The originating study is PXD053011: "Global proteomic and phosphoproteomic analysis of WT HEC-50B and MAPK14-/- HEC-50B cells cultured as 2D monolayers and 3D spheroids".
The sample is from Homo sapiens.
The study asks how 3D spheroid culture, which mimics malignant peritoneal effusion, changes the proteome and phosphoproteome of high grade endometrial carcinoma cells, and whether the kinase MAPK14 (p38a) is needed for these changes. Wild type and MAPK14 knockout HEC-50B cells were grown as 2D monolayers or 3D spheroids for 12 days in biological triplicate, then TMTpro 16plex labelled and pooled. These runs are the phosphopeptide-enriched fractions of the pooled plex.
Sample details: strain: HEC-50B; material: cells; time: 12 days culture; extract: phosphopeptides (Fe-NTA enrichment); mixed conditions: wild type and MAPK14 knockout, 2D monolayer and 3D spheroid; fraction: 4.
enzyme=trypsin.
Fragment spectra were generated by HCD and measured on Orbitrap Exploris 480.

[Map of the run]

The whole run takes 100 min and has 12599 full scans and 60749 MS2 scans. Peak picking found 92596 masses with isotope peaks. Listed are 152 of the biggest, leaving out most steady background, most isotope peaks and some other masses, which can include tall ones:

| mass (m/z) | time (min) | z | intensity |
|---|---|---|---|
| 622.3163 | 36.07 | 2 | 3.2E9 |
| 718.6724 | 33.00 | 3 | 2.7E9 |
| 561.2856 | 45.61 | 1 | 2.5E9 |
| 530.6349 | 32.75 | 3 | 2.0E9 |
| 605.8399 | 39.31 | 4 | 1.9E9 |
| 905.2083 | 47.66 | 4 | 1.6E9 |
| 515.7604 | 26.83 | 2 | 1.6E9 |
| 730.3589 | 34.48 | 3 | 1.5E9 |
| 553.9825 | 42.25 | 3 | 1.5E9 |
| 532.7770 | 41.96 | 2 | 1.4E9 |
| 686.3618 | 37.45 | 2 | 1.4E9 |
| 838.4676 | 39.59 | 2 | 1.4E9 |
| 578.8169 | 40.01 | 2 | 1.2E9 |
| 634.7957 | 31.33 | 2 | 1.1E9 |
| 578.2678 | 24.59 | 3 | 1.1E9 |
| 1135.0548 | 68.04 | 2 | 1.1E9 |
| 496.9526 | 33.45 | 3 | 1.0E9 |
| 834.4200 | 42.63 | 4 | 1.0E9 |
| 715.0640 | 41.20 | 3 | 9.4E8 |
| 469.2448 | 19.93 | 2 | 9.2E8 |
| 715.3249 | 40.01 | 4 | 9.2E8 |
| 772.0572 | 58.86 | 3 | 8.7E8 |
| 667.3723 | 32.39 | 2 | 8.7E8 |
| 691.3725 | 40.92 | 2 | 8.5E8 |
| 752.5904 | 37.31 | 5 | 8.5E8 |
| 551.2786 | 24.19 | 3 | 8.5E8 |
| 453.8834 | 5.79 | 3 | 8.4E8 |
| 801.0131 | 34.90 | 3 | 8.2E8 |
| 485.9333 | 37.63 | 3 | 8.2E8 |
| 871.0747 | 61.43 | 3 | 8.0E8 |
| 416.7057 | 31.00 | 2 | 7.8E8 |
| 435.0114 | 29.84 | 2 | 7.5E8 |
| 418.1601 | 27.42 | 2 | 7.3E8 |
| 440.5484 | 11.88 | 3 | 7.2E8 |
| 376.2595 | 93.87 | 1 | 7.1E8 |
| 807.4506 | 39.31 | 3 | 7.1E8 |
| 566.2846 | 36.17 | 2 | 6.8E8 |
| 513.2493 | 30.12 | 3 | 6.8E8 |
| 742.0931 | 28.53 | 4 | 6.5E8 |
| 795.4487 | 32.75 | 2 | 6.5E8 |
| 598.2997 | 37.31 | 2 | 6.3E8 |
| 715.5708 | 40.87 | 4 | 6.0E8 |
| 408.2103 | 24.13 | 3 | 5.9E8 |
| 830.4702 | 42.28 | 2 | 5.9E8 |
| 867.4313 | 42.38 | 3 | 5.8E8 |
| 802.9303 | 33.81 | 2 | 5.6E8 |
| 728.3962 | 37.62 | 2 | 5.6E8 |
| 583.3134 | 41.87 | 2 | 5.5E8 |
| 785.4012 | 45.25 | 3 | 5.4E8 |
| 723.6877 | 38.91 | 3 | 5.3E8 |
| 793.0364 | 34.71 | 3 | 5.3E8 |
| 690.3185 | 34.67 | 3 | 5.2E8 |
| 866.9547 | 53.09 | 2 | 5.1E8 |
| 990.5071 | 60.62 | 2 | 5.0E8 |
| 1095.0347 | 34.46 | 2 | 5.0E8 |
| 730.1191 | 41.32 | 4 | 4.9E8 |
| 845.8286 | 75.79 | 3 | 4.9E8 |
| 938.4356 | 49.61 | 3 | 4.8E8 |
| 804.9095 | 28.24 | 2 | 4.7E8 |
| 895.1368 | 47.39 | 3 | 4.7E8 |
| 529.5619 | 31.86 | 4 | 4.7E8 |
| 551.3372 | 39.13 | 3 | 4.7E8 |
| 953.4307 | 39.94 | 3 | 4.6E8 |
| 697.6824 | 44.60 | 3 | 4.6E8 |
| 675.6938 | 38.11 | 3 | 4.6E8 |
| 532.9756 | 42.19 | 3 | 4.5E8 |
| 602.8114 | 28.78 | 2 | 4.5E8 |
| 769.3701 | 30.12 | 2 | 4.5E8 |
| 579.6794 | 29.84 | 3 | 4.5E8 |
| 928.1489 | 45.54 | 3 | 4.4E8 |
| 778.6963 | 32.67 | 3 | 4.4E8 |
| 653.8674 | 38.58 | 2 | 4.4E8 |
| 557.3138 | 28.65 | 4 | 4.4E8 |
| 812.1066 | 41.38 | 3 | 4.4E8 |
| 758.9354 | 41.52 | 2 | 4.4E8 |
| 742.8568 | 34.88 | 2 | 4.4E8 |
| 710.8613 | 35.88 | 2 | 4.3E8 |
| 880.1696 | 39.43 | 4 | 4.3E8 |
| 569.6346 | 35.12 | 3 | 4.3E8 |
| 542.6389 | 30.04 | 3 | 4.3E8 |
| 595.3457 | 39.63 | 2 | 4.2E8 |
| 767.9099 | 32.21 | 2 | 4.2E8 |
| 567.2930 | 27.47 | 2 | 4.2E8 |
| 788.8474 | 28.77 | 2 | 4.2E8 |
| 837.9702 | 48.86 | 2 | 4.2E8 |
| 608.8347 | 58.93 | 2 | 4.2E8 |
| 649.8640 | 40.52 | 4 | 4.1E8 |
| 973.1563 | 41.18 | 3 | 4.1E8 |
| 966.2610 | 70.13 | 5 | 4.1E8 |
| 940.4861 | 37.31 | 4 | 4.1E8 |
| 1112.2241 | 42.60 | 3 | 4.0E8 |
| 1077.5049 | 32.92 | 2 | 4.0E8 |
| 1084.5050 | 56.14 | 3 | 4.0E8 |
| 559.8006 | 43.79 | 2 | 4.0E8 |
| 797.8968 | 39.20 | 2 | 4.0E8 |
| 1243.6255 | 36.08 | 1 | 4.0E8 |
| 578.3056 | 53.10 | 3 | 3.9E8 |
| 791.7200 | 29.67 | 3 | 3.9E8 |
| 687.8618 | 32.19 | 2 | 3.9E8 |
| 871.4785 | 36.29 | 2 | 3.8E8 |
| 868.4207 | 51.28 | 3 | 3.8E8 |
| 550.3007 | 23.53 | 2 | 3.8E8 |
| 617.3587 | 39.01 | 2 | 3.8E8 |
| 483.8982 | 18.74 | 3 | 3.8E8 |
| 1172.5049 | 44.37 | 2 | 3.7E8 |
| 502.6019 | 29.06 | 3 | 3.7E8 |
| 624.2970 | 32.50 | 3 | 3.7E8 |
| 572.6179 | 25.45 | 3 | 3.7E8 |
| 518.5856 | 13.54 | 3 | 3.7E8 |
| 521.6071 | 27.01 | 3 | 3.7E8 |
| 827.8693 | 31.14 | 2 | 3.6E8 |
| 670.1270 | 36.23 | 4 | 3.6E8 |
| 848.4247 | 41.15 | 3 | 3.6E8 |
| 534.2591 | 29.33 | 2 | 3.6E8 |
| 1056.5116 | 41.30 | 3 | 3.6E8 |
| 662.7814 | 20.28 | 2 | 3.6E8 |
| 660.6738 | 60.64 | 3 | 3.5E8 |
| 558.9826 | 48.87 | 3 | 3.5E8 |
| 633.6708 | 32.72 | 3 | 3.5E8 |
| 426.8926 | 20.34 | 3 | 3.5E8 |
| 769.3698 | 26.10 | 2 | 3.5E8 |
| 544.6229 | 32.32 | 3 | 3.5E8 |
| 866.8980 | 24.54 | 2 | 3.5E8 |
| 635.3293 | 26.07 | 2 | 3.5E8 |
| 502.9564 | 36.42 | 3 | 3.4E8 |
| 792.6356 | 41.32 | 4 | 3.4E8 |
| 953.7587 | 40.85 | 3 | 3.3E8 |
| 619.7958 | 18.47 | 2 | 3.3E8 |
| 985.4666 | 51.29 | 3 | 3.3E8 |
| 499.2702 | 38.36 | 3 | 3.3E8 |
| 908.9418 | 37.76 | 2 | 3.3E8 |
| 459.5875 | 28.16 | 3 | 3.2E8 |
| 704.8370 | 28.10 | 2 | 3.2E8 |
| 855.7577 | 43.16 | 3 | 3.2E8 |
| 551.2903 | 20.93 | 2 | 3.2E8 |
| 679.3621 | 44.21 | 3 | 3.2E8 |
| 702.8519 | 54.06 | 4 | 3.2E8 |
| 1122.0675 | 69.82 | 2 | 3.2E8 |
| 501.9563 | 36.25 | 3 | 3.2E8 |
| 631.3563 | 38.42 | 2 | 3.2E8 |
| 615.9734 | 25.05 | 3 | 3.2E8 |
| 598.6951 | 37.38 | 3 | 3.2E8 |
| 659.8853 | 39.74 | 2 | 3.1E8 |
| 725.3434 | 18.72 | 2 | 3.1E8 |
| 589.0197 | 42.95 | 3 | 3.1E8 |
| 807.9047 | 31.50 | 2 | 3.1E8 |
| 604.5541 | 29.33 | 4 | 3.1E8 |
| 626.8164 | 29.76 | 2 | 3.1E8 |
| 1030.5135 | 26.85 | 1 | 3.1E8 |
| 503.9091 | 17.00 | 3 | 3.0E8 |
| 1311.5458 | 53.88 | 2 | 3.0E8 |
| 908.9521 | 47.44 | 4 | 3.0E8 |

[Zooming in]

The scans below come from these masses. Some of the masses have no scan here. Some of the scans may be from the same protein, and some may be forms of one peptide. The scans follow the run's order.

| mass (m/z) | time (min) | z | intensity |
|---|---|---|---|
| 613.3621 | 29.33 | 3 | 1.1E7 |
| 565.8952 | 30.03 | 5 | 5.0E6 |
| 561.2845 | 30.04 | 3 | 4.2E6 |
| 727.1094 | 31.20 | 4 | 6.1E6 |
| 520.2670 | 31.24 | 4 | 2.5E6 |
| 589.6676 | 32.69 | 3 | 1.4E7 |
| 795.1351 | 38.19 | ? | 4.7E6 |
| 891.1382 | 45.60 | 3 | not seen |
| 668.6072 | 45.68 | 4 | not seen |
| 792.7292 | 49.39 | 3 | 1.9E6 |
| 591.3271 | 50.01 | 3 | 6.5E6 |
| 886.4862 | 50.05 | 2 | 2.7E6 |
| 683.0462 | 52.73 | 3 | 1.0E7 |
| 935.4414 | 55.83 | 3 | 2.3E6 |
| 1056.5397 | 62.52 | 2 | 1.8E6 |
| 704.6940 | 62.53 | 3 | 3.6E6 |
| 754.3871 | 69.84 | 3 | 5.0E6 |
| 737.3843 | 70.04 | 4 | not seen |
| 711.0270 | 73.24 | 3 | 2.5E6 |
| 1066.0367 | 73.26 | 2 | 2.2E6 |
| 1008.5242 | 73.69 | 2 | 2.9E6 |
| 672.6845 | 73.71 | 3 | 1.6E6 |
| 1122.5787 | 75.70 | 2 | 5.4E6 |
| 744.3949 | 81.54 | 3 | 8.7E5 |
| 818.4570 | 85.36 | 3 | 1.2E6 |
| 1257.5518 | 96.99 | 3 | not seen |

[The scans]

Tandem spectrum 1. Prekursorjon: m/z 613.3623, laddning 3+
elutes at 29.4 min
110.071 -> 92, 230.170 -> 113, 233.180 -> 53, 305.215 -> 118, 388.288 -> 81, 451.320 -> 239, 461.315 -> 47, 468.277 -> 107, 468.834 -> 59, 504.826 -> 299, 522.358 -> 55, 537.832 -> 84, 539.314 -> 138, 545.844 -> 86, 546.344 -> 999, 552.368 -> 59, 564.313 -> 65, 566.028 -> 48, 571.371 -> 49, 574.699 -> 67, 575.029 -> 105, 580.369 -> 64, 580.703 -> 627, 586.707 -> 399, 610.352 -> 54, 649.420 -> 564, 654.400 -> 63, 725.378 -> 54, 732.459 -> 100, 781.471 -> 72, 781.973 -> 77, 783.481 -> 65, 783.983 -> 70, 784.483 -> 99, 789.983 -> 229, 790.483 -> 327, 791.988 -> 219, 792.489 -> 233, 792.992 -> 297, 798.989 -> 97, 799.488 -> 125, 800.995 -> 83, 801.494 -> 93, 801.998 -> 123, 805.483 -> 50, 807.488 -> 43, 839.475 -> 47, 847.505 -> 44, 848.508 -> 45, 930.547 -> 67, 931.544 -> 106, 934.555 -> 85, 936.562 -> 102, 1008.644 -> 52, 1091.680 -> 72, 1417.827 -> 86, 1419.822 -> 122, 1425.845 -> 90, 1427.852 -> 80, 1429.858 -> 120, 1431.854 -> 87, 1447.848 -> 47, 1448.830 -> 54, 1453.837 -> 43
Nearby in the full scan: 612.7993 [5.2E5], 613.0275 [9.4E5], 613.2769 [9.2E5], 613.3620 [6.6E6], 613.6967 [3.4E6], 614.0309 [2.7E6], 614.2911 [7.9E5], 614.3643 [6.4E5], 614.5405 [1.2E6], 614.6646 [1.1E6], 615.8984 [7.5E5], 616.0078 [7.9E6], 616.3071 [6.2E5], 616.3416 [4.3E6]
Labelled peaks: 546.34 is b4-H3PO4++, 580.70 is prec-H3PO4+++, 649.42 is y3, 504.83 is b3++, 451.32 is y1, 305.22 is whole tag, 732.46 is y4-H3PO4, 1091.68 is b4-H3PO4, 552.37 is y2, 1008.64 is b3, 461.32 is b1
Proposed peptides:
1) (tmtpro)-RK(tmtpro)DT(ph)PTK(tmtpro), moderate

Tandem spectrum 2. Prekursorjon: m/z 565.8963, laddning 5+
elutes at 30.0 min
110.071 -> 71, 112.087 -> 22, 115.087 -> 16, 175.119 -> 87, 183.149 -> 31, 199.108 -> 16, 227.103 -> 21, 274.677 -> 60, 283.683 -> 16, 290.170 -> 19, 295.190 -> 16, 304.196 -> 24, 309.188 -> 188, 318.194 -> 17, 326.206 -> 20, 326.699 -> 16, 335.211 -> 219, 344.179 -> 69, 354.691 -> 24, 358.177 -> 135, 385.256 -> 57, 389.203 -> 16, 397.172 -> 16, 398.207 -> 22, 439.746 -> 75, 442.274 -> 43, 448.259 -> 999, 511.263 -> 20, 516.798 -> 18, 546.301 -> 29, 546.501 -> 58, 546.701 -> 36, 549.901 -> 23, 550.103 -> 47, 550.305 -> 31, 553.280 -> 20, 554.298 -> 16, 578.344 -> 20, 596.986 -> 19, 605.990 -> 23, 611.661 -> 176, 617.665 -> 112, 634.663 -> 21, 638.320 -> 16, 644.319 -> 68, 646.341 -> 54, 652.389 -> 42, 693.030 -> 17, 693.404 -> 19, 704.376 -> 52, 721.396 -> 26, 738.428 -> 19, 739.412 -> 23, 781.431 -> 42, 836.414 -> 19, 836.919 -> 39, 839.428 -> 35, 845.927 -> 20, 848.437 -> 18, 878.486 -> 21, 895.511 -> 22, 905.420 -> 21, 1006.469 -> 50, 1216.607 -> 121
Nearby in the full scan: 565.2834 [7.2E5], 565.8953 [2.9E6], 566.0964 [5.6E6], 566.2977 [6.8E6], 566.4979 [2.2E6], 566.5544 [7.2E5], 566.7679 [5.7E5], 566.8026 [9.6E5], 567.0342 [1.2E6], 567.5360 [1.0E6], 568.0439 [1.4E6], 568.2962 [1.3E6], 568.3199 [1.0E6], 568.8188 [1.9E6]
Labelled peaks: 448.26 is y7++, 335.21 is y5++, 309.19 is b3-H3PO4++, 358.18 is b3++, 175.12 is y1, 439.75 is y7-NH3++, 110.07 is immonium H, 644.32 is b14+++, 274.68 is b2++, 546.50 is prec-H3PO4^5 iso1, 385.26 is y3, 646.34 is y11++, 704.38 is y18+++, 652.39 is y5-NH3, 781.43 is y6-NH3, 546.70 is prec-H3PO4^5 iso2, 546.30 is prec-H3PO4^5, 721.40 is PEQRPL internal, 112.09 is immonium R-NH3, 895.51 is y7, 227.10 is PE internal, 878.49 is y7-NH3, 511.26 is PEQR internal, 326.70 is y5-NH3++, 397.17 is PSPD internal, 199.11 is PE-CO internal, 554.30 is y9++
Proposed peptides:
1) (tmtpro)-SRS(ph)PITTNHRPSPDPEQRPLR, strong

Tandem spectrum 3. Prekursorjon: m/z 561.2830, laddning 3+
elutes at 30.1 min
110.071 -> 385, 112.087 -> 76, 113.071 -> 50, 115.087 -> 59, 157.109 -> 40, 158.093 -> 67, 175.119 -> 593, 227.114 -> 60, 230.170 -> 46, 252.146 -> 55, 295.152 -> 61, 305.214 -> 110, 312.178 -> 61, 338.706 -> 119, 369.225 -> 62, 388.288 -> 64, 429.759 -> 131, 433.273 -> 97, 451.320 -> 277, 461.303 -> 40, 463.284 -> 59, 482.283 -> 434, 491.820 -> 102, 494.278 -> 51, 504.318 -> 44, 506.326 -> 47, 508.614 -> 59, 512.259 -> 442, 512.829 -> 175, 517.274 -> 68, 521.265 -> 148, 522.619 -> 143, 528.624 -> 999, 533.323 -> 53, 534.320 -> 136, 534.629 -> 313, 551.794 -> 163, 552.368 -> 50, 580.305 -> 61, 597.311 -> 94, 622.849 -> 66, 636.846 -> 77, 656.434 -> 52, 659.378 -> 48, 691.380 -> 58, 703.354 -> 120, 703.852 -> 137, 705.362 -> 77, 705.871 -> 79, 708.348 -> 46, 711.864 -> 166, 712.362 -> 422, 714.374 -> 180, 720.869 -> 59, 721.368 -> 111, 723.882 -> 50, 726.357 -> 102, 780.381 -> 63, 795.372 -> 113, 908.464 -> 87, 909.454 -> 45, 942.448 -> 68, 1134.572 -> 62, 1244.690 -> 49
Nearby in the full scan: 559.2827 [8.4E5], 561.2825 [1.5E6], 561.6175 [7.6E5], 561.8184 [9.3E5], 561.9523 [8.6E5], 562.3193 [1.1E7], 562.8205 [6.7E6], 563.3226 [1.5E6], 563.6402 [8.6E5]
Labelled peaks: 528.62 is prec-H3PO4+++, 175.12 is y1, 482.28 is y4, 110.07 is immonium H, 551.79 is b7-H3PO4++, 429.76 is b5-H3PO4++, 338.71 is b3++, 795.37 is y7-H3PO4, 305.21 is whole tag, 726.36 is y6, 433.27 is b1, 597.31 is y5, 908.46 is y8-H3PO4, 636.85 is b9-H3PO4++, 112.09 is immonium R-NH3, 158.09 is y1-NH3, 295.15 is y2-NH3, 580.31 is b8-H3PO4++, 312.18 is y2, 494.28 is b6-H3PO4++, 659.38 is b3-NH3, 708.35 is y6-H2O, 157.11 is y1-H2O
Proposed peptides:
1) (tmtpro)-QSRLS(ph)EDGLHR, very strong

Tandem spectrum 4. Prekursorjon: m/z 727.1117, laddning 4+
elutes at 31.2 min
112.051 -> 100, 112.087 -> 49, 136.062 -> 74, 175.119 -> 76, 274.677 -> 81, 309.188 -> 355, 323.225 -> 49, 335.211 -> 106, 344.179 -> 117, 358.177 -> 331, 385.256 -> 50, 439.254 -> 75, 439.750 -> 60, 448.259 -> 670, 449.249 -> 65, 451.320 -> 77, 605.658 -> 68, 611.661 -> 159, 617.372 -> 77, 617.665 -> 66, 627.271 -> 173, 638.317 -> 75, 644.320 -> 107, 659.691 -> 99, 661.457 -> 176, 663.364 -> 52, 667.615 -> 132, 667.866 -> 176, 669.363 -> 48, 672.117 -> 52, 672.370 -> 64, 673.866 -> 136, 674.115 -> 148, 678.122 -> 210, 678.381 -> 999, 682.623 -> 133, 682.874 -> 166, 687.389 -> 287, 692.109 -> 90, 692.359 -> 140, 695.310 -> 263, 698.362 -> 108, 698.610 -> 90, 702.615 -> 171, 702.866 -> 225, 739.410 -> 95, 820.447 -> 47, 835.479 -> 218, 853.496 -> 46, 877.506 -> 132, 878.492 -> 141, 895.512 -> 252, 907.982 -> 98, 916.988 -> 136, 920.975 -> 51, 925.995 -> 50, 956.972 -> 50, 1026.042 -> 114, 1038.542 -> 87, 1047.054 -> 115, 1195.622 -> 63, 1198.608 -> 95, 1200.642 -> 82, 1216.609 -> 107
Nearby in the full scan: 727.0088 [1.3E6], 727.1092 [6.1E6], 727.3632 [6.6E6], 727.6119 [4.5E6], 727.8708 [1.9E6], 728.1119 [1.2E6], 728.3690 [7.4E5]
Against scan 2, this peptide measures about 79.97 Da heavier. Recurring here: that scan's b2++, b3++, y1, y3, y5++, y7 and y7++.
Labelled peaks: 448.26 is y7++, 309.19 is b3-H3PO4++, 358.18 is b3++, 895.51 is y7, 702.87 is prec-H3PO4++++ iso1, 702.62 is prec-H3PO4++++, 878.49 is y7-NH3, 877.51 is y7-H2O, 1047.05 is y18-H3PO4++, 335.21 is y5++, 274.68 is b2++, 617.37 is b3-H3PO4, 175.12 is y1, 439.25 is y7-H2O++, 439.75 is y7-NH3++, 956.97 is b14-H3PO4++, 385.26 is y3, 112.09 is immonium R-NH3
Proposed peptides:
1) (tmtpro)-SRS(ph)PITTNHRPS(ph)PDPEQRPLR, moderate
2) (tmtpro)-SRS(ph)PITT(ph)NHRPSPDPEQRPLR, very weak
3) (tmtpro)-SRS(ph)PIT(ph)TNHRPSPDPEQRPLR, very weak

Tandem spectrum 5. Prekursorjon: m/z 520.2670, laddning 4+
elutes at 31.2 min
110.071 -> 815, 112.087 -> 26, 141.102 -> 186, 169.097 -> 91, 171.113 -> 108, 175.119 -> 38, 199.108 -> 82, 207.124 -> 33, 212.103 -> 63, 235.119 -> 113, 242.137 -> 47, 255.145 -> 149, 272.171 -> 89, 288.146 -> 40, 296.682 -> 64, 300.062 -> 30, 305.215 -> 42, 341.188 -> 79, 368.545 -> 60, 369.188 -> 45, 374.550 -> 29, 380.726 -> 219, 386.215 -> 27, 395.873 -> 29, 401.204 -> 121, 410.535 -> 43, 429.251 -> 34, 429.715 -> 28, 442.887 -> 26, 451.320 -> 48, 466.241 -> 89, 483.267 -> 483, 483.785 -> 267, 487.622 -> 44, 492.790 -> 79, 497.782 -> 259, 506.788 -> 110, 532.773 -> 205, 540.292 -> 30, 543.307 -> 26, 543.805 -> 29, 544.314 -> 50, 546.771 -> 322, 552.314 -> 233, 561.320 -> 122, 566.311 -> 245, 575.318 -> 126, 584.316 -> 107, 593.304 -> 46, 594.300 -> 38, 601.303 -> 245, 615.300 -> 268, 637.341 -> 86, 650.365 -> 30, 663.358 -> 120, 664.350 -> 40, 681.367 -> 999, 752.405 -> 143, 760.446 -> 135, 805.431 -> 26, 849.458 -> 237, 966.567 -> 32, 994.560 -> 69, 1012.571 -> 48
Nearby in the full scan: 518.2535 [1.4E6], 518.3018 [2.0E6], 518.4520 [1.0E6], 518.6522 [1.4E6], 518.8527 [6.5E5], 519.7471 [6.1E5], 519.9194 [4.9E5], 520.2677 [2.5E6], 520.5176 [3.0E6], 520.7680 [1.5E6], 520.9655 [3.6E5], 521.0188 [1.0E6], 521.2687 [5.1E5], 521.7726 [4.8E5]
Labelled peaks: 681.37 is y6, 110.07 is immonium H, 483.27 is y4, 546.77 is b6++, 615.30 is b7++, 497.78 is b6-H3PO4++, 849.46 is y8, 380.73 is b4-H3PO4++, 141.10 is PA-CO internal, 255.15 is y2-NH3, 752.41 is y7, 760.45 is b4-H3PO4, 663.36 is y6-H2O, 235.12 is PH internal, 171.11 is PT-CO internal, 584.32 is y5, 169.10 is PA internal, 272.17 is y2, 466.24 is y4-NH3, 199.11 is PT internal, 341.19 is y6++, 994.56 is b6-H3PO4, 296.68 is b2++, 212.10 is PN internal, 242.14 is y4++, 369.19 is y3-NH3, 410.54 is b7+++, 305.22 is whole tag, 175.12 is y1, 429.25 is b5-H3PO4++, 207.12 is PH-CO internal, 429.72 is b4++, 386.22 is y3, 112.09 is immonium R-NH3, 442.89 is b8+++
Proposed peptides:
1) (tmtpro)-MRVS(ph)PHHPAPTPNPR, very strong

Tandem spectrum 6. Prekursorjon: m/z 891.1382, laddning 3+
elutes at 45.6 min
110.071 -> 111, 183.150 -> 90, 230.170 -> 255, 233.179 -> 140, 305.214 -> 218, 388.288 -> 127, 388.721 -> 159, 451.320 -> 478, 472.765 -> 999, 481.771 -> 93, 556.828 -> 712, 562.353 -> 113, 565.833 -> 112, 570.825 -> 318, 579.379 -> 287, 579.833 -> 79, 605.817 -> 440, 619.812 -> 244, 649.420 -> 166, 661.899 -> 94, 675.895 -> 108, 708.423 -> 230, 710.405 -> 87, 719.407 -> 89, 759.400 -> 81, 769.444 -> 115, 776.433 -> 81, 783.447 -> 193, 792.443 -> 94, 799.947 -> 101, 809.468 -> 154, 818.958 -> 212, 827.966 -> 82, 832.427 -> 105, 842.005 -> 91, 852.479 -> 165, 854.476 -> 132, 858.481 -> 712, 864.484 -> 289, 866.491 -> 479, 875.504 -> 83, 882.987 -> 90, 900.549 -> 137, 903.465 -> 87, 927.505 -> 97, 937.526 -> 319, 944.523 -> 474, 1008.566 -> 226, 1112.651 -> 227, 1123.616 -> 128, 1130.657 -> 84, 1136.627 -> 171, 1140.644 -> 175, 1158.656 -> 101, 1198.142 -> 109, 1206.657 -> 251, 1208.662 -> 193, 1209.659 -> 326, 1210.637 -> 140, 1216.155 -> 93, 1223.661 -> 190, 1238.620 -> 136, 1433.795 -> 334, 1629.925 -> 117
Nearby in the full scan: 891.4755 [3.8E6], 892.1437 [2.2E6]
Labelled peaks: 472.77 is b6-H3PO4++, 858.48 is prec-H3PO4+++, 866.49 is y5, 451.32 is y1, 944.52 is b6-H3PO4, 1433.80 is y12, 937.53 is y6, 570.83 is b8-H3PO4++, 579.38 is y2, 619.81 is b8++, 708.42 is y3, 1008.57 is y7, 305.21 is whole tag, 818.96 is b14-H3PO4++, 783.45 is b13-H3PO4++, 1223.66 is y10, 1140.64 is b8-H3PO4, 1136.63 is y9, 388.72 is b4++, 809.47 is y4, 1238.62 is b8, 854.48 is b15-H3PO4++, 1629.93 is y14, 562.35 is y2-NH3, 675.90 is b10-H3PO4++, 832.43 is b13++, 792.44 is y4-NH3, 882.99 is b16-H3PO4++, 719.41 is b11-H3PO4++, 903.47 is b15++, 875.50 is b5, 759.40 is b4-NH3, 776.43 is b4
Proposed peptides:
1) (tmtpro)-NNSRVS(ph)PVPLSGAAAGTEQK(tmtpro), very strong

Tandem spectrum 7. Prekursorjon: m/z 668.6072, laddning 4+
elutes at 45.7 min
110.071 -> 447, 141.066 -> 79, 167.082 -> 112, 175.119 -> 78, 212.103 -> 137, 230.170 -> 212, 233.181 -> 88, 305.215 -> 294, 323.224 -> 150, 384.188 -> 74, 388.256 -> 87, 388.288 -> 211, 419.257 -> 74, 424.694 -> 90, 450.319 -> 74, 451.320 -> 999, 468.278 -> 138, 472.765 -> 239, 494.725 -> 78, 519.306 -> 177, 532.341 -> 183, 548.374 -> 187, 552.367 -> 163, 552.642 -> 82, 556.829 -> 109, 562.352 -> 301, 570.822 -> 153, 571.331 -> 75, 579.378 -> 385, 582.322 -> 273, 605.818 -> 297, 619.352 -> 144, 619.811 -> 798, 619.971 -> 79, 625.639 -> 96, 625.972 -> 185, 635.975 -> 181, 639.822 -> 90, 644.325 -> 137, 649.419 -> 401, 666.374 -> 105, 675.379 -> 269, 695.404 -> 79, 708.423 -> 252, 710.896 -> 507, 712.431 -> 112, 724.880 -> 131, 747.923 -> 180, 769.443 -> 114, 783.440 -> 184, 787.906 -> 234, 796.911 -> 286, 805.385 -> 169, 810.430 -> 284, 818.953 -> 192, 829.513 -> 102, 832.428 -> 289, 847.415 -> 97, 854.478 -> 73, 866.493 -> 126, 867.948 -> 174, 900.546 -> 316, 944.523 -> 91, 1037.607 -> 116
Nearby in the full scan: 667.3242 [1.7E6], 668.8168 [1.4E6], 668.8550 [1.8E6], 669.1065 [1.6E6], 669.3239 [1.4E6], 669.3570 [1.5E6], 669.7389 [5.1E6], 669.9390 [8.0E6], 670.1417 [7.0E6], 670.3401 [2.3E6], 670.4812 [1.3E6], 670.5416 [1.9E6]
The same neutral mass as scan 6, in a different charge state and at about the same time. Recurring here: that scan's b8++, b13++, y1, y2, y3 and y5.
Labelled peaks: 451.32 is y1, 619.81 is b8++, 579.38 is y2, 562.35 is y2-NH3, 305.22 is whole tag, 832.43 is b13++, 796.91 is b12++, 708.42 is y3, 472.77 is b6-H3PO4++, 787.91 is b12-H2O++, 818.95 is b14-H3PO4++, 783.44 is b13-H3PO4++, 747.92 is b12-H3PO4++, 867.95 is b14++, 570.82 is b8-H3PO4++, 619.35 is b9-H3PO4++, 724.88 is b10++, 866.49 is y5, 944.52 is b6-H3PO4, 419.26 is b1, 854.48 is b15-H3PO4++
Proposed peptides:
1) (tmtpro)-NNSRVS(ph)PVPLSGAAAGTEQK(tmtpro), strong
2) (tmtpro)-NNS(ph)RVSPVPLSGAAAGTEQK(tmtpro), very weak

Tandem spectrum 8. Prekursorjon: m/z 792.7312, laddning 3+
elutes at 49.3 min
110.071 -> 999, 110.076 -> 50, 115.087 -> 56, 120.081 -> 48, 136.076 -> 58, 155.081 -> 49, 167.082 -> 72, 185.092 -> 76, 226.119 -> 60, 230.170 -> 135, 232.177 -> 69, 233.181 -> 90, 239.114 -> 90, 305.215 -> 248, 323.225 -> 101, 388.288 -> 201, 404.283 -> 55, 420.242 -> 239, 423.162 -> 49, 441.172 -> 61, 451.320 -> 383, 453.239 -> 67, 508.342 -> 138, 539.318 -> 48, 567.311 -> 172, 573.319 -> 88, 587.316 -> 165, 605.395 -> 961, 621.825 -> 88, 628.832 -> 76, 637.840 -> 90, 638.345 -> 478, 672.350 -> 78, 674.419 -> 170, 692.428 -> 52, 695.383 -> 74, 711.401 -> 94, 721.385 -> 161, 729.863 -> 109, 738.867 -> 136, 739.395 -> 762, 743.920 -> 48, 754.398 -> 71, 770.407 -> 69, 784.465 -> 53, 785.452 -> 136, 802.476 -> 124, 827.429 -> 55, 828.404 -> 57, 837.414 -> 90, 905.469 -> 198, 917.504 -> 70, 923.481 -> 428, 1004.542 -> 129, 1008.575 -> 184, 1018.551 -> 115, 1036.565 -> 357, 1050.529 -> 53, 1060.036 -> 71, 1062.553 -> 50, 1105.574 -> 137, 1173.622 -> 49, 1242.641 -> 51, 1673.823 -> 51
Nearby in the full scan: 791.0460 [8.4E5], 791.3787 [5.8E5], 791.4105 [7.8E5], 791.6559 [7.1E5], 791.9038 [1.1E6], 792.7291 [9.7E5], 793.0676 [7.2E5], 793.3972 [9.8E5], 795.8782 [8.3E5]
Labelled peaks: 110.07 is immonium H, 605.40 is y3, 739.40 is b4, 638.35 is b3, 923.48 is b6, 451.32 is y1, 1036.57 is b7, 305.22 is whole tag, 420.24 is b1, 905.47 is b6-H2O, 1008.58 is a7, 567.31 is b2, 674.42 is y4-H3PO4, 587.32 is b8++, 721.39 is b4-H2O, 508.34 is y2, 1105.57 is y8-H3PO4, 738.87 is b11++, 1004.54 is y7-H3PO4, 802.48 is y5-H3PO4, 1018.55 is b7-H2O, 729.86 is b11-H2O++, 711.40 is a4, 837.41 is b13-H3PO4++, 637.84 is b9++, 239.11 is HT internal, 621.83 is y9-H3PO4++, 672.35 is b10-H2O++, 185.09 is PS internal, 628.83 is b9-H2O++, 167.08 is PS-H2O internal, 917.50 is y6-H3PO4, 770.41 is y12-H3PO4++, 441.17 is HTSD internal, 1673.82 is b13-H3PO4, 1242.64 is y9-H3PO4, 155.08 is PG internal, 1173.62 is b8, 120.08 is immonium F, 539.32 is a2
Proposed peptides:
1) (tmtpro)-DFATPSLHTSDQS(ph)PGK(tmtpro), moderate
2) (tmtpro)-DFATPSLHTS(ph)DQSPGK(tmtpro), very weak

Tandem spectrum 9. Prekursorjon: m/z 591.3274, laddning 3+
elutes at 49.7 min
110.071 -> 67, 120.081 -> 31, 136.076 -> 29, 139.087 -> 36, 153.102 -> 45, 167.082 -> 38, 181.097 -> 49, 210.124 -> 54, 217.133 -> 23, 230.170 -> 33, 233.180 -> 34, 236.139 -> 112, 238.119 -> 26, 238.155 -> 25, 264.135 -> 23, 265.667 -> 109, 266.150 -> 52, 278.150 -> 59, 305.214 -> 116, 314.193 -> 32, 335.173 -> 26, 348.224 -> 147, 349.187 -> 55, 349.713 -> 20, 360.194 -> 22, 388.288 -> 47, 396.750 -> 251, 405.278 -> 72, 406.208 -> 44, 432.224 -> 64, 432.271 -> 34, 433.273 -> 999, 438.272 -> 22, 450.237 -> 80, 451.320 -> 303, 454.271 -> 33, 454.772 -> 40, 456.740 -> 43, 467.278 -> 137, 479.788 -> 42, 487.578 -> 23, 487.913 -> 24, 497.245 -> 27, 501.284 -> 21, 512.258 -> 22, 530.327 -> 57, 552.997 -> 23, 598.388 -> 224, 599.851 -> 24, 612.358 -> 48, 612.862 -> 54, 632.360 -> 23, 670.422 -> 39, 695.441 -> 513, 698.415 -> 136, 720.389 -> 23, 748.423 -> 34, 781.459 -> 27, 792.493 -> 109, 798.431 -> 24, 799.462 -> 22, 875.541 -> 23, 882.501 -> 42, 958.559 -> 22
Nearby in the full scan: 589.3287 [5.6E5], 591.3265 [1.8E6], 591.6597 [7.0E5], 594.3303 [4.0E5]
Labelled peaks: 433.27 is b1, 695.44 is y3, 451.32 is y1, 396.75 is y4++, 598.39 is y2, 348.22 is y3++, 698.42 is b4, 305.21 is whole tag, 792.49 is y4, 405.28 is a1, 530.33 is b2, 266.15 is PPA internal, 882.50 is b6-H3PO4, 670.42 is a4, 120.08 is immonium F, 781.46 is b5-H2O, 438.27 is y5-H3PO4++, 799.46 is b5
Proposed peptides:
1) (tmtpro)-QPPATT(ph)PPFK(tmtpro), very strong

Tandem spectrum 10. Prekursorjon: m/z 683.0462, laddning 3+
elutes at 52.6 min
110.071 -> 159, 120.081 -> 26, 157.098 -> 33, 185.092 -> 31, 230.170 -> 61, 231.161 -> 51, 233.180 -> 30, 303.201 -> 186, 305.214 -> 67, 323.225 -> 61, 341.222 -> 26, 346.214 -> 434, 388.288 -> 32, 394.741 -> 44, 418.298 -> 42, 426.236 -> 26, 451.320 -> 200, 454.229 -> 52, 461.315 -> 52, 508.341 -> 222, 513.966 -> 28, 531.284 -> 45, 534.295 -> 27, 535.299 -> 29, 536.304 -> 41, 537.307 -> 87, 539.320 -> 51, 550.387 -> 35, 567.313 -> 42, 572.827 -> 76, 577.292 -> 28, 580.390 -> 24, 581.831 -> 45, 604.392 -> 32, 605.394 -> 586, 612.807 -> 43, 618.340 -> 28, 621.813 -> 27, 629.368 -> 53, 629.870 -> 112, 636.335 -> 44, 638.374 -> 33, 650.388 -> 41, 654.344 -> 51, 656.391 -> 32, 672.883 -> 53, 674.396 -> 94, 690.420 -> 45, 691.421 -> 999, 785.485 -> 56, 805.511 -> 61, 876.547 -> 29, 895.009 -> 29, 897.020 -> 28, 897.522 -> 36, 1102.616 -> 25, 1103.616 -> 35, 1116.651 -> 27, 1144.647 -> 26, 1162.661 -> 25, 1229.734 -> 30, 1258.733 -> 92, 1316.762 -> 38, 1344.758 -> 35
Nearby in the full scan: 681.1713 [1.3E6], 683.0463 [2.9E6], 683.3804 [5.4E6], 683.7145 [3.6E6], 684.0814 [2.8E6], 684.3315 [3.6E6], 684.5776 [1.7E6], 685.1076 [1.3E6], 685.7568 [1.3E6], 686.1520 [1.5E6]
Labelled peaks: 691.42 is b3-H3PO4, 605.39 is y3, 346.21 is b3-H3PO4++, 508.34 is y2, 451.32 is y1, 303.20 is y3++, 629.87 is y10++, 1258.73 is y10, 537.31 is b7-H3PO4++, 572.83 is b8-H3PO4++, 305.21 is whole tag, 805.51 is y5, 672.88 is b10-H3PO4++, 629.37 is b9-H3PO4++, 461.32 is b1, 454.23 is PPSTA internal, 231.16 is b1++, 394.74 is b4-H3PO4++, 612.81 is b8-H2O++, 567.31 is PPSTAL internal, 650.39 is prec-H3PO4+++, 1344.76 is b10-H3PO4, 157.10 is PS-CO internal, 185.09 is PS internal, 876.55 is y6, 577.29 is b7-H2O++, 621.81 is b8++, 120.08 is immonium F, 1144.65 is b8-H3PO4, 580.39 is a2
Proposed peptides:
1) (tmtpro)-RFT(ph)PPSTALSPGK(tmtpro), very strong

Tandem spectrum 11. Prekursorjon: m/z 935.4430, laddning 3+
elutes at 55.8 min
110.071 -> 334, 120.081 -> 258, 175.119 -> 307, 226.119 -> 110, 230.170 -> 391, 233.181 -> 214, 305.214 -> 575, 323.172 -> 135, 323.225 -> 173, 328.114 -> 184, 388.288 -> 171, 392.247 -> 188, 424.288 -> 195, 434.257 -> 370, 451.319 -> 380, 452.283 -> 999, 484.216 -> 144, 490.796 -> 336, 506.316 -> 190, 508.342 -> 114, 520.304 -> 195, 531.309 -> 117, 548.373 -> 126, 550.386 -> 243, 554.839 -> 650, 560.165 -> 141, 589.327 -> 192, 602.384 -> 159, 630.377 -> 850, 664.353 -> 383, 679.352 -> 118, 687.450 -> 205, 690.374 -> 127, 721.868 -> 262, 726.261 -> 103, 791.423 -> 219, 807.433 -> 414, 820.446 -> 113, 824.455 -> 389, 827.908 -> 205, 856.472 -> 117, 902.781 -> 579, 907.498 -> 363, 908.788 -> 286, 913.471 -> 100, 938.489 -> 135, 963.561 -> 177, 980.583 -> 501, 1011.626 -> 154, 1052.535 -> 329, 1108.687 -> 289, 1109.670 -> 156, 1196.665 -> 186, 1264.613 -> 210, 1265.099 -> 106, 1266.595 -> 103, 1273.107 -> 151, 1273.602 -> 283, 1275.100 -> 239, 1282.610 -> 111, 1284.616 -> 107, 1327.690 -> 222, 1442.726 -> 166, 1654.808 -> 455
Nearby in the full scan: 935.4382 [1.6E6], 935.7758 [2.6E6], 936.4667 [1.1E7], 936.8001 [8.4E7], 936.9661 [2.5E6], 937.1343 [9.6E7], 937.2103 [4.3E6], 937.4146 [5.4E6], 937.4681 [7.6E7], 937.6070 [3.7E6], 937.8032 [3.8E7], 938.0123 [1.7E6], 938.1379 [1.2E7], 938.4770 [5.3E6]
Labelled peaks: 902.78 is prec-H3PO4+++, 305.21 is whole tag, 980.58 is y5, 1654.81 is y11, 664.35 is y8++, 490.80 is y5++, 1052.54 is b7-H3PO4, 175.12 is y1, 721.87 is y9++, 120.08 is immonium F, 1327.69 is y8, 791.42 is b5-H3PO4, 1264.61 is b9-H3PO4, 827.91 is y11++, 520.30 is b2, 589.33 is b3-H3PO4, 392.25 is b1, 1196.67 is y7, 328.11 is PDD internal, 963.56 is y5-NH3, 1442.73 is y9, 938.49 is b6-H3PO4, 690.37 is b4-H3PO4
Proposed peptides:
1) (tmtpro)-SQS(ph)TTFNPDDMSEPEFK(tmtpro)R, moderate
2) (tmtpro)-SQST(ph)TFNPDDMSEPEFK(tmtpro)R, very weak
3) (tmtpro)-SQSTT(ph)FNPDDMSEPEFK(tmtpro)R, very weak

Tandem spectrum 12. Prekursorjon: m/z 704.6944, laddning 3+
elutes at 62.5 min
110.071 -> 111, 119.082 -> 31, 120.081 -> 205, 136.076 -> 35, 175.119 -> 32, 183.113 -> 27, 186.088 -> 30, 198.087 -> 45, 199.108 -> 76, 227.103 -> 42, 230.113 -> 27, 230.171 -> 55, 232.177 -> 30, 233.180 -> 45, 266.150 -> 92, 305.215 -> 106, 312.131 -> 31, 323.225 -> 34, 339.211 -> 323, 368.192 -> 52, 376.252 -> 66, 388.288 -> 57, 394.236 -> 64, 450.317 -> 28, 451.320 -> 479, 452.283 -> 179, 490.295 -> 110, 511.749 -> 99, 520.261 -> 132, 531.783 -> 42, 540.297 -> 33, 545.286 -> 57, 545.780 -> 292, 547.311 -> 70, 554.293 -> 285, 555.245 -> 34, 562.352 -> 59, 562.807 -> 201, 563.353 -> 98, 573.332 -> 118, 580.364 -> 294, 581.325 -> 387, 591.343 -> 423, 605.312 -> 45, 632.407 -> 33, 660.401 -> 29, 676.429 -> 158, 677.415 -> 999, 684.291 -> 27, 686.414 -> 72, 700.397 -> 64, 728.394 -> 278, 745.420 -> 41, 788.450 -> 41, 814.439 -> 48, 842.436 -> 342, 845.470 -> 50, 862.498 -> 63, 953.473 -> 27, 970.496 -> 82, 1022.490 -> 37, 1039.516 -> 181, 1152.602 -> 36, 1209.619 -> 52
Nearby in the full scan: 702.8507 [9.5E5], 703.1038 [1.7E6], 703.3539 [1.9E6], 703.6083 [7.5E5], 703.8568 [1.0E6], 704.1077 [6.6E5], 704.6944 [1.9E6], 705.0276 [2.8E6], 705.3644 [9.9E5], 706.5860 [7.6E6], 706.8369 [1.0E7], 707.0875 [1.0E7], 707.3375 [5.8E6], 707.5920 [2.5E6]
Labelled peaks: 677.42 is y3, 451.32 is y1, 581.33 is b2, 842.44 is b4, 339.21 is y3++, 580.36 is y2, 728.39 is b3, 120.08 is immonium F, 1039.52 is b6-H3PO4, 452.28 is b1, 305.22 is whole tag, 970.50 is b5, 199.11 is PE-CO internal, 394.24 is y4-H2O++, 700.40 is a3, 862.50 is y5, 562.35 is y2-H2O, 1209.62 is b8-H3PO4, 845.47 is y5-NH3, 814.44 is a4, 227.10 is PE internal, 788.45 is y4-NH3, 1152.60 is b7-H3PO4, 186.09 is GQ internal, 953.47 is b5-NH3
Proposed peptides:
1) (tmtpro)-FEFNQS(ph)LGQPEK(tmtpro), very strong

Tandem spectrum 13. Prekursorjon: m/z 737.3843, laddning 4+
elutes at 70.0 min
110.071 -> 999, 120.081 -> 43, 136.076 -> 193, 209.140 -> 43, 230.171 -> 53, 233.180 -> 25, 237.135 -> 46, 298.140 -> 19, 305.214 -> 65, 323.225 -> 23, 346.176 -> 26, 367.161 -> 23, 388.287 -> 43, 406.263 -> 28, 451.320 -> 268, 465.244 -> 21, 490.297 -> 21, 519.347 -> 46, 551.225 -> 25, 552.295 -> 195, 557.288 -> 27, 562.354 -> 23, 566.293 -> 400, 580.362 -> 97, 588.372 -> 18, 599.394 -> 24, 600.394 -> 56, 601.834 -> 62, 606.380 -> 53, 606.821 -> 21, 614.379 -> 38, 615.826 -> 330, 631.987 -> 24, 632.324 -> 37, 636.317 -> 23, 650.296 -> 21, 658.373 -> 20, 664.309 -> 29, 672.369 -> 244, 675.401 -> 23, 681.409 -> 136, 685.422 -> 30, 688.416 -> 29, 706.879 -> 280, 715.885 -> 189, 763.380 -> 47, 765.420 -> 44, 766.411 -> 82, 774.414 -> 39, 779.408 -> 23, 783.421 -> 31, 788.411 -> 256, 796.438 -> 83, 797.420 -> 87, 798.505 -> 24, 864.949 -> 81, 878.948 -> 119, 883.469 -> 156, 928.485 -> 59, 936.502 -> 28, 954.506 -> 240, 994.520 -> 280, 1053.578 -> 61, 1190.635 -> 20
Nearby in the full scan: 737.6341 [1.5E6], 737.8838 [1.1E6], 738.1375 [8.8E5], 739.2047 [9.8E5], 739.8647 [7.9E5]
Labelled peaks: 110.07 is immonium H, 566.29 is b7++, 615.83 is b8++, 706.88 is b10-H2O++, 994.52 is b6, 451.32 is y1, 788.41 is b11-H2O++, 672.37 is b9++, 954.51 is y6, 136.08 is immonium Y, 715.89 is b10++, 883.47 is y5, 681.41 is y3, 878.95 is b12++, 580.36 is y2, 797.42 is b11++, 796.44 is y4, 766.41 is b4, 305.21 is whole tag, 1053.58 is y7, 606.38 is b3, 237.14 is HV internal, 519.35 is b2, 209.14 is HV-CO internal, 632.32 is b13+++ iso1, 936.50 is y6-H2O, 406.26 is b1, 557.29 is b7-H2O++, 551.23 is SYYH internal, 631.99 is b13+++, 779.41 is y4-NH3, 562.35 is y2-H2O, 465.24 is LDHV internal, 606.82 is b8-H2O++, 1190.64 is y8, 588.37 is b3-H2O
Proposed peptides:
1) (tmtpro)-TLSC(cam)LDHVISYYHVASDTEK(tmtpro), very strong

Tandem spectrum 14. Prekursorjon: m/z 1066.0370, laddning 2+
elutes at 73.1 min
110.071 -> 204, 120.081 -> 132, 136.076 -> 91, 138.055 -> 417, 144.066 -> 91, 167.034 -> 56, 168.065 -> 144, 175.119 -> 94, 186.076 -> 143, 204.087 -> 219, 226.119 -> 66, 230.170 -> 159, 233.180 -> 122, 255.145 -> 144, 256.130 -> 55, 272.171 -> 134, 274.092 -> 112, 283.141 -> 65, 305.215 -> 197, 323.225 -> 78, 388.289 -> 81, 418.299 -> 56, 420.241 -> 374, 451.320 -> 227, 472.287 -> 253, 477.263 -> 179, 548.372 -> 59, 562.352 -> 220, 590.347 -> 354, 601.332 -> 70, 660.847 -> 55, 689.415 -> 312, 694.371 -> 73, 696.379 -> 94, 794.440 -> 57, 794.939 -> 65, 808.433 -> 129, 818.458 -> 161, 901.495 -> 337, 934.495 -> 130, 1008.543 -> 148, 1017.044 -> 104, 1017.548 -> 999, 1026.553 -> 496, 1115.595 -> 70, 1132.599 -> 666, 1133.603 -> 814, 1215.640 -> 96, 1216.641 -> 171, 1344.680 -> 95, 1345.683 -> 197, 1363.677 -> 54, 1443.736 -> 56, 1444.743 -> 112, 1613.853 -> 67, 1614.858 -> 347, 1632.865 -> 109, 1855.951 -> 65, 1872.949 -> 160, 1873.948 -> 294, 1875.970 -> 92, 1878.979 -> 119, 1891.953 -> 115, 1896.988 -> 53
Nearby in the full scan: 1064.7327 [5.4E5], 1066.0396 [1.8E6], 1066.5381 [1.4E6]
Labelled peaks: 1133.60 is y10 iso1, 1132.60 is y10, 420.24 is b1, 590.35 is b3, 901.50 is b6-H3PO4, 689.42 is b4, 472.29 is y4, 562.35 is a3, 305.22 is whole tag, 477.26 is b2, 818.46 is b5, 255.15 is y2-NH3, 272.17 is y2, 934.50 is y8, 1017.04 is prec-H3PO4++, 1215.64 is y11-H3PO4, 1344.68 is y12-H3PO4, 175.12 is y1, 136.08 is immonium Y, 601.33 is y5, 1613.85 is y15-H3PO4, 1443.74 is y13-H3PO4, 256.13 is PTG internal
Proposed peptides:
1) (tmtpro)-DGLVET(ph)PTGYIESLPR, very strong

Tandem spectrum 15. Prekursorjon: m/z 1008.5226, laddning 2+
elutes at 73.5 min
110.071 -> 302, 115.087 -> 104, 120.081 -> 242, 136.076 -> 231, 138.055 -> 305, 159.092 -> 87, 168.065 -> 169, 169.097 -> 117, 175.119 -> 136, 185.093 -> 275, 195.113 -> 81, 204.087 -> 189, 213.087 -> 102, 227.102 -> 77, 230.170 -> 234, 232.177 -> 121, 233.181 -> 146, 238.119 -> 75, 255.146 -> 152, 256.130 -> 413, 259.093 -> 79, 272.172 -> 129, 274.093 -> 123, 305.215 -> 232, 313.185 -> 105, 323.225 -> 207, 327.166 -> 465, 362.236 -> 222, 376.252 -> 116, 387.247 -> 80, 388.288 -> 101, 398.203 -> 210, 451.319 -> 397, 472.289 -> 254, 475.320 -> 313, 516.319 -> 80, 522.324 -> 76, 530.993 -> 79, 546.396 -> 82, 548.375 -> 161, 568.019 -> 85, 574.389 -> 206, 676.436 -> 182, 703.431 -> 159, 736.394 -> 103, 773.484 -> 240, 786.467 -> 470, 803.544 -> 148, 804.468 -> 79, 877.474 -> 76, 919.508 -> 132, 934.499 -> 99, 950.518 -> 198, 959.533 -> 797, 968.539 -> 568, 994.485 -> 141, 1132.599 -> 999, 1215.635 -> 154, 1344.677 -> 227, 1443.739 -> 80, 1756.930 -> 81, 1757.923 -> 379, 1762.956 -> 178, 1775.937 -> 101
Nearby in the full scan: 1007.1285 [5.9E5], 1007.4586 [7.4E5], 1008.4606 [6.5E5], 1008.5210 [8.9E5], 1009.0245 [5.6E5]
Relative to scan 14, the neutral mass is about 115.03 Da lighter. Recurring here: that scan's y1, y2, y4, y8 and y10. Shifted by that mass: scan 14's b2 to 362.24 (b1 here), b3 to 475.32 (b2 here), b4 to 574.39 (b3 here), b5 to 703.43 (b4 here).
Labelled peaks: 1132.60 is y10, 959.53 is prec-H3PO4++, 786.47 is b5-H3PO4, 256.13 is PTG internal, 475.32 is b2, 472.29 is y4, 305.22 is whole tag, 136.08 is immonium Y, 1344.68 is y12-H3PO4, 362.24 is b1, 574.39 is b3, 703.43 is b4, 1215.64 is y11-H3PO4, 255.15 is y2-NH3, 175.12 is y1, 272.17 is y2, 934.50 is y8, 546.40 is a3, 1443.74 is y13-H3PO4, 877.47 is y7, 238.12 is PTG-H2O internal
Proposed peptides:
1) (tmtpro)-GLVET(ph)PTGYIESLPR, very strong

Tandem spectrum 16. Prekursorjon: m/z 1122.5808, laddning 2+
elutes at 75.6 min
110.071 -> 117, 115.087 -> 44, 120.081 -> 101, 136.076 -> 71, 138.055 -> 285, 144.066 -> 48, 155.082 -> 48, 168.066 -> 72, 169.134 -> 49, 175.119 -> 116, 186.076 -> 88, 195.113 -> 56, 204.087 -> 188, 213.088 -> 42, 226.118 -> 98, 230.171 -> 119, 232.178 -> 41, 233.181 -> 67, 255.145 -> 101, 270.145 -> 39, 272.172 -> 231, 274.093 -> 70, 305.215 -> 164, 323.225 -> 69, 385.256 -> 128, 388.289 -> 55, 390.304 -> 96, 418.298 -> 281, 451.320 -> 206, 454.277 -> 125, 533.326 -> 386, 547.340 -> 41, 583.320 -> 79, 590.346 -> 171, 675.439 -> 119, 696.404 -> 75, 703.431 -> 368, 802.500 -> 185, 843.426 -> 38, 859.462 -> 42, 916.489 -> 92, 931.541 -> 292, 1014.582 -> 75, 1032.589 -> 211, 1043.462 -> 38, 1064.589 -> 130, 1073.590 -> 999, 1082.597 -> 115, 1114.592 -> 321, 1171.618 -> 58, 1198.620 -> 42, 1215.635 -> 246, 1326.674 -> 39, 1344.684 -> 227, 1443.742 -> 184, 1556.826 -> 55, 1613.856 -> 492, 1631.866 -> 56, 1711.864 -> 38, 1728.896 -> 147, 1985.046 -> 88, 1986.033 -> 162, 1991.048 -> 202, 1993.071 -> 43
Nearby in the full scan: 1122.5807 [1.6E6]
Compared with scan 14, the neutral mass is about 113.09 Da heavier. Recurring here: that scan's y1 and y2. Moved by the same mass: that scan's b1 to 533.33 (b2 here), b2 to 590.35 (b3 here), b3 to 703.43 (b4 here), b4 to 802.50 (b5 here), b5 to 931.54 (b6 here).
Labelled peaks: 1073.59 is prec-H3PO4++, 1613.86 is y15-H3PO4, 533.33 is b2, 703.43 is b4, 1114.59 is y10-H3PO4, 931.54 is b6, 418.30 is b1, 1215.64 is y11-H3PO4, 272.17 is y2, 1344.68 is y12-H3PO4, 1032.59 is b7, 802.50 is b5, 1443.74 is y13-H3PO4, 590.35 is b3, 305.22 is whole tag, 1728.90 is y16-H3PO4, 385.26 is y3, 454.28 is y4-H3PO4, 675.44 is a4, 175.12 is y1, 255.15 is y2-NH3, 390.30 is a1, 916.49 is y8-H3PO4, 583.32 is y5-H3PO4, 696.40 is y6-H3PO4, 1014.58 is b7-H2O, 136.08 is immonium Y, 1556.83 is y14-H3PO4, 859.46 is y7-H3PO4
Proposed peptides:
1) (tmtpro)-LDGLVETPTGYIES(ph)LPR, very strong

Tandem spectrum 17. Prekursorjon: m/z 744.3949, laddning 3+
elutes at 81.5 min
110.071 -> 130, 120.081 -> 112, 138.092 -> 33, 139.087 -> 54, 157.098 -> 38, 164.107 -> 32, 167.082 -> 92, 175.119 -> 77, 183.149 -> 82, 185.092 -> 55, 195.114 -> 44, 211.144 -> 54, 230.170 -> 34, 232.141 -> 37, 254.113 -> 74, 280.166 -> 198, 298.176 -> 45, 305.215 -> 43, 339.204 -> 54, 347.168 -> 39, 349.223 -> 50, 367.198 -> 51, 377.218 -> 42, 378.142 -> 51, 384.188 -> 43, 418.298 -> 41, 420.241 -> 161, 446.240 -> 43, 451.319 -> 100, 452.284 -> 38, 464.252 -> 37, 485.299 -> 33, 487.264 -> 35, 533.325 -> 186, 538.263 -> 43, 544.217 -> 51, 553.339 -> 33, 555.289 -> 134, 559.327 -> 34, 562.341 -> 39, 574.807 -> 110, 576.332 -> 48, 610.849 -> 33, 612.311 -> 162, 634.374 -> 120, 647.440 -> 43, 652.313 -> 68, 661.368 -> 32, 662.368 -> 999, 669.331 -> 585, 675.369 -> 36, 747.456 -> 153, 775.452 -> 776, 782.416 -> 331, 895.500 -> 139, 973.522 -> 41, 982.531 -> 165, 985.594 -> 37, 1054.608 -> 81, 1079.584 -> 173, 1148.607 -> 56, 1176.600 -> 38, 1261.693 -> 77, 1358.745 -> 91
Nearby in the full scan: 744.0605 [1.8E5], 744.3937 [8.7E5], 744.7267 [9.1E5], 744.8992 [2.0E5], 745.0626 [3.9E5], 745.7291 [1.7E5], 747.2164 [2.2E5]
Labelled peaks: 662.37 is b3, 775.45 is b4, 669.33 is y7, 782.42 is y8, 280.17 is PSL-H2O internal, 533.33 is b2, 1079.58 is y11, 982.53 is y10, 612.31 is y6, 420.24 is b1, 747.46 is a4, 895.50 is y9, 555.29 is y5, 634.37 is a3, 574.81 is y12-H3PO4++, 167.08 is PS-H2O internal, 1358.75 is y14-H3PO4, 183.15 is LP-CO internal, 1054.61 is b7-H3PO4, 175.12 is y1, 1261.69 is y13-H3PO4, 1148.61 is y12-H3PO4, 185.09 is PS internal, 211.14 is LP internal, 378.14 is PLS(ph) internal, 298.18 is PSL internal, 538.26 is y5-NH3, 384.19 is y3-NH3, 305.22 is whole tag, 157.10 is PS-CO internal, 985.59 is b6
Proposed peptides:
1) (tmtpro)-DLELPLS(ph)PSLLGGPGPER, very strong

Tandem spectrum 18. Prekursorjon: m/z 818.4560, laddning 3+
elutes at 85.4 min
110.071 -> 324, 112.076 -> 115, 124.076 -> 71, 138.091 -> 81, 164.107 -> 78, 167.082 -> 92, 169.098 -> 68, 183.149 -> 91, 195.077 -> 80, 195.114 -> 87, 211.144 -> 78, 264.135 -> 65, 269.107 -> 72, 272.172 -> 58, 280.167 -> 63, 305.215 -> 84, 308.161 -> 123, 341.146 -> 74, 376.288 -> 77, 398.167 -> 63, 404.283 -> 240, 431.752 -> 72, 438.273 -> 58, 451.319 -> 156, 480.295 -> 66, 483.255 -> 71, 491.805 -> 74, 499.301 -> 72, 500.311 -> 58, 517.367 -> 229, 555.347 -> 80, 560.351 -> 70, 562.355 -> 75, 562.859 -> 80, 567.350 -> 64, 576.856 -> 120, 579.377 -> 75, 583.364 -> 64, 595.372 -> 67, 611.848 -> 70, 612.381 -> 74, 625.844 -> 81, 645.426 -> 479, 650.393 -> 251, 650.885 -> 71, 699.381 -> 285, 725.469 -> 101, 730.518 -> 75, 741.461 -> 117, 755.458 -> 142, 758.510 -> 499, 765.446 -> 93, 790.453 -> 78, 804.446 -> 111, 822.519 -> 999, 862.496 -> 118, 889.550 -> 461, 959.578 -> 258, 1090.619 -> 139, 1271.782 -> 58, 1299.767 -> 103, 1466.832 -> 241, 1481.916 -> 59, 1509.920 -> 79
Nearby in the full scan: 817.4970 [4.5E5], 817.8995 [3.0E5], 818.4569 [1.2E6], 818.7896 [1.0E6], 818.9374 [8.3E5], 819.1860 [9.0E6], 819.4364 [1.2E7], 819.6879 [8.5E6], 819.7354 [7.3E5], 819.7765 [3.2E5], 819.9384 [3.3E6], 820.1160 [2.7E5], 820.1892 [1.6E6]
Labelled peaks: 822.52 is y7, 758.51 is b4, 645.43 is b3, 889.55 is b5, 110.07 is immonium H, 959.58 is y8, 1466.83 is y13-H3PO4, 404.28 is b1, 517.37 is b2, 1090.62 is y9, 725.47 is y6, 183.15 is PI-CO internal, 305.22 is whole tag, 211.14 is PI internal, 376.29 is a1, 730.52 is a4, 612.38 is y5, 499.30 is y4, 269.11 is MH internal, 650.89 is y11++, 480.30 is y8++, 272.17 is y2, 438.27 is ILNP internal
Proposed peptides:
1) (tmtpro)-VIQLMPS(ph)PIMHPLILNPR, very strong

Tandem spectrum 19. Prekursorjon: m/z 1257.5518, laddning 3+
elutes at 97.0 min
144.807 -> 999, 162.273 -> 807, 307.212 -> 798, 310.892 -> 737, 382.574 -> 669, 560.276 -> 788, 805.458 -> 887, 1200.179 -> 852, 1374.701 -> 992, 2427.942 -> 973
Labelled peaks: nothing assigned
Proposed peptides: unknown

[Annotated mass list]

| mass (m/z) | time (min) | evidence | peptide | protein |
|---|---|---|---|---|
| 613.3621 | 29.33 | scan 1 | (tmtpro)-RK(tmtpro)DT(ph)PTK(tmtpro) (uncertain) | EXOC7, if the peptide is right |
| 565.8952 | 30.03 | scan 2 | (tmtpro)-SRS(ph)PITTNHRPSPDPEQRPLR | ETV6 |
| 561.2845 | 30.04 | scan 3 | (tmtpro)-QSRLS(ph)EDGLHR | ETV6 |
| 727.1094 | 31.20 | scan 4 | (tmtpro)-SRS(ph)PITTNHRPS(ph)PDPEQRPLR (site uncertain) | ETV6 |
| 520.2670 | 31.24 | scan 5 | (tmtpro)-MRVS(ph)PHHPAPTPNPR | RUNX1 |
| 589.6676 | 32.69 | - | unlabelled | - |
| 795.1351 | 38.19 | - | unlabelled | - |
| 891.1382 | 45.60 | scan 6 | (tmtpro)-NNSRVS(ph)PVPLSGAAAGTEQK(tmtpro) | ZNF462 |
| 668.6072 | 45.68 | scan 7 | (tmtpro)-NNSRVS(ph)PVPLSGAAAGTEQK(tmtpro) (site uncertain) | ZNF462 |
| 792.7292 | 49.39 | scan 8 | (tmtpro)-DFATPSLHTSDQS(ph)PGK(tmtpro) (site uncertain) | RNF213 |
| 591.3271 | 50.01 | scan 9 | (tmtpro)-QPPATT(ph)PPFK(tmtpro) | RNF213 |
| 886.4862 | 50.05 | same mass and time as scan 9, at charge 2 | (tmtpro)-QPPATT(ph)PPFK(tmtpro) | RNF213 |
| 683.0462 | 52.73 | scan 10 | (tmtpro)-RFT(ph)PPSTALSPGK(tmtpro) | RUNX1 |
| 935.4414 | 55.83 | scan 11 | (tmtpro)-SQS(ph)TTFNPDDMSEPEFK(tmtpro)R (site uncertain) | PPFIBP1 |
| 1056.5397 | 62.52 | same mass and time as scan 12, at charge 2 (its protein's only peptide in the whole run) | (tmtpro)-FEFNQS(ph)LGQPEK(tmtpro) | USP28 (rests on one peptide) |
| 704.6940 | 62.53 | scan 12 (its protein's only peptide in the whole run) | (tmtpro)-FEFNQS(ph)LGQPEK(tmtpro) | USP28 (rests on one peptide) |
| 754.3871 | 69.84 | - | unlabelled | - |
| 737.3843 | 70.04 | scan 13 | (tmtpro)-TLSC(cam)LDHVISYYHVASDTEK(tmtpro) | EXOC7 |
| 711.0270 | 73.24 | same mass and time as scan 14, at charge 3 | (tmtpro)-DGLVET(ph)PTGYIESLPR | NAP1L1 |
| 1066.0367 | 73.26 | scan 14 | (tmtpro)-DGLVET(ph)PTGYIESLPR | NAP1L1 |
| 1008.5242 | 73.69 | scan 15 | (tmtpro)-GLVET(ph)PTGYIESLPR | NAP1L1 |
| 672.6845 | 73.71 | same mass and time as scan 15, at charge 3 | (tmtpro)-GLVET(ph)PTGYIESLPR | NAP1L1 |
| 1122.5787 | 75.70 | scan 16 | (tmtpro)-LDGLVETPTGYIES(ph)LPR | NAP1L1 |
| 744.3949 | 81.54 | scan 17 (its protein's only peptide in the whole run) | (tmtpro)-DLELPLS(ph)PSLLGGPGPER | ELK1 (rests on one peptide) |
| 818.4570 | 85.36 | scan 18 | (tmtpro)-VIQLMPS(ph)PIMHPLILNPR | ETV6 |
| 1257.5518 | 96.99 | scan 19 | unlabelled | - |

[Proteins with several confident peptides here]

- Scans 2, 3, 4 and 18: 3 peptides of Transcription factor ETV6 (ETV6, P41212). These scans cover residues 182-202, 265-282 and 289-299 of its 452 residues.
- Scans 5 and 10: 2 peptides of Runt-related transcription factor 1 (RUNX1, Q01196). These scans cover residues 12-24 and 209-223 of its 453 residues.
- Scans 8 and 9: 2 peptides of E3 ubiquitin-protein ligase RNF213 (RNF213, Q63HN8). These scans cover residues 298-307 and 2261-2276 of its 5207 residues.
- Scans 14, 15 and 16: 3 peptides of Nucleosome assembly protein 1-like 1 (NAP1L1, P55209). These scans cover residues 56-72 of its 391 residues.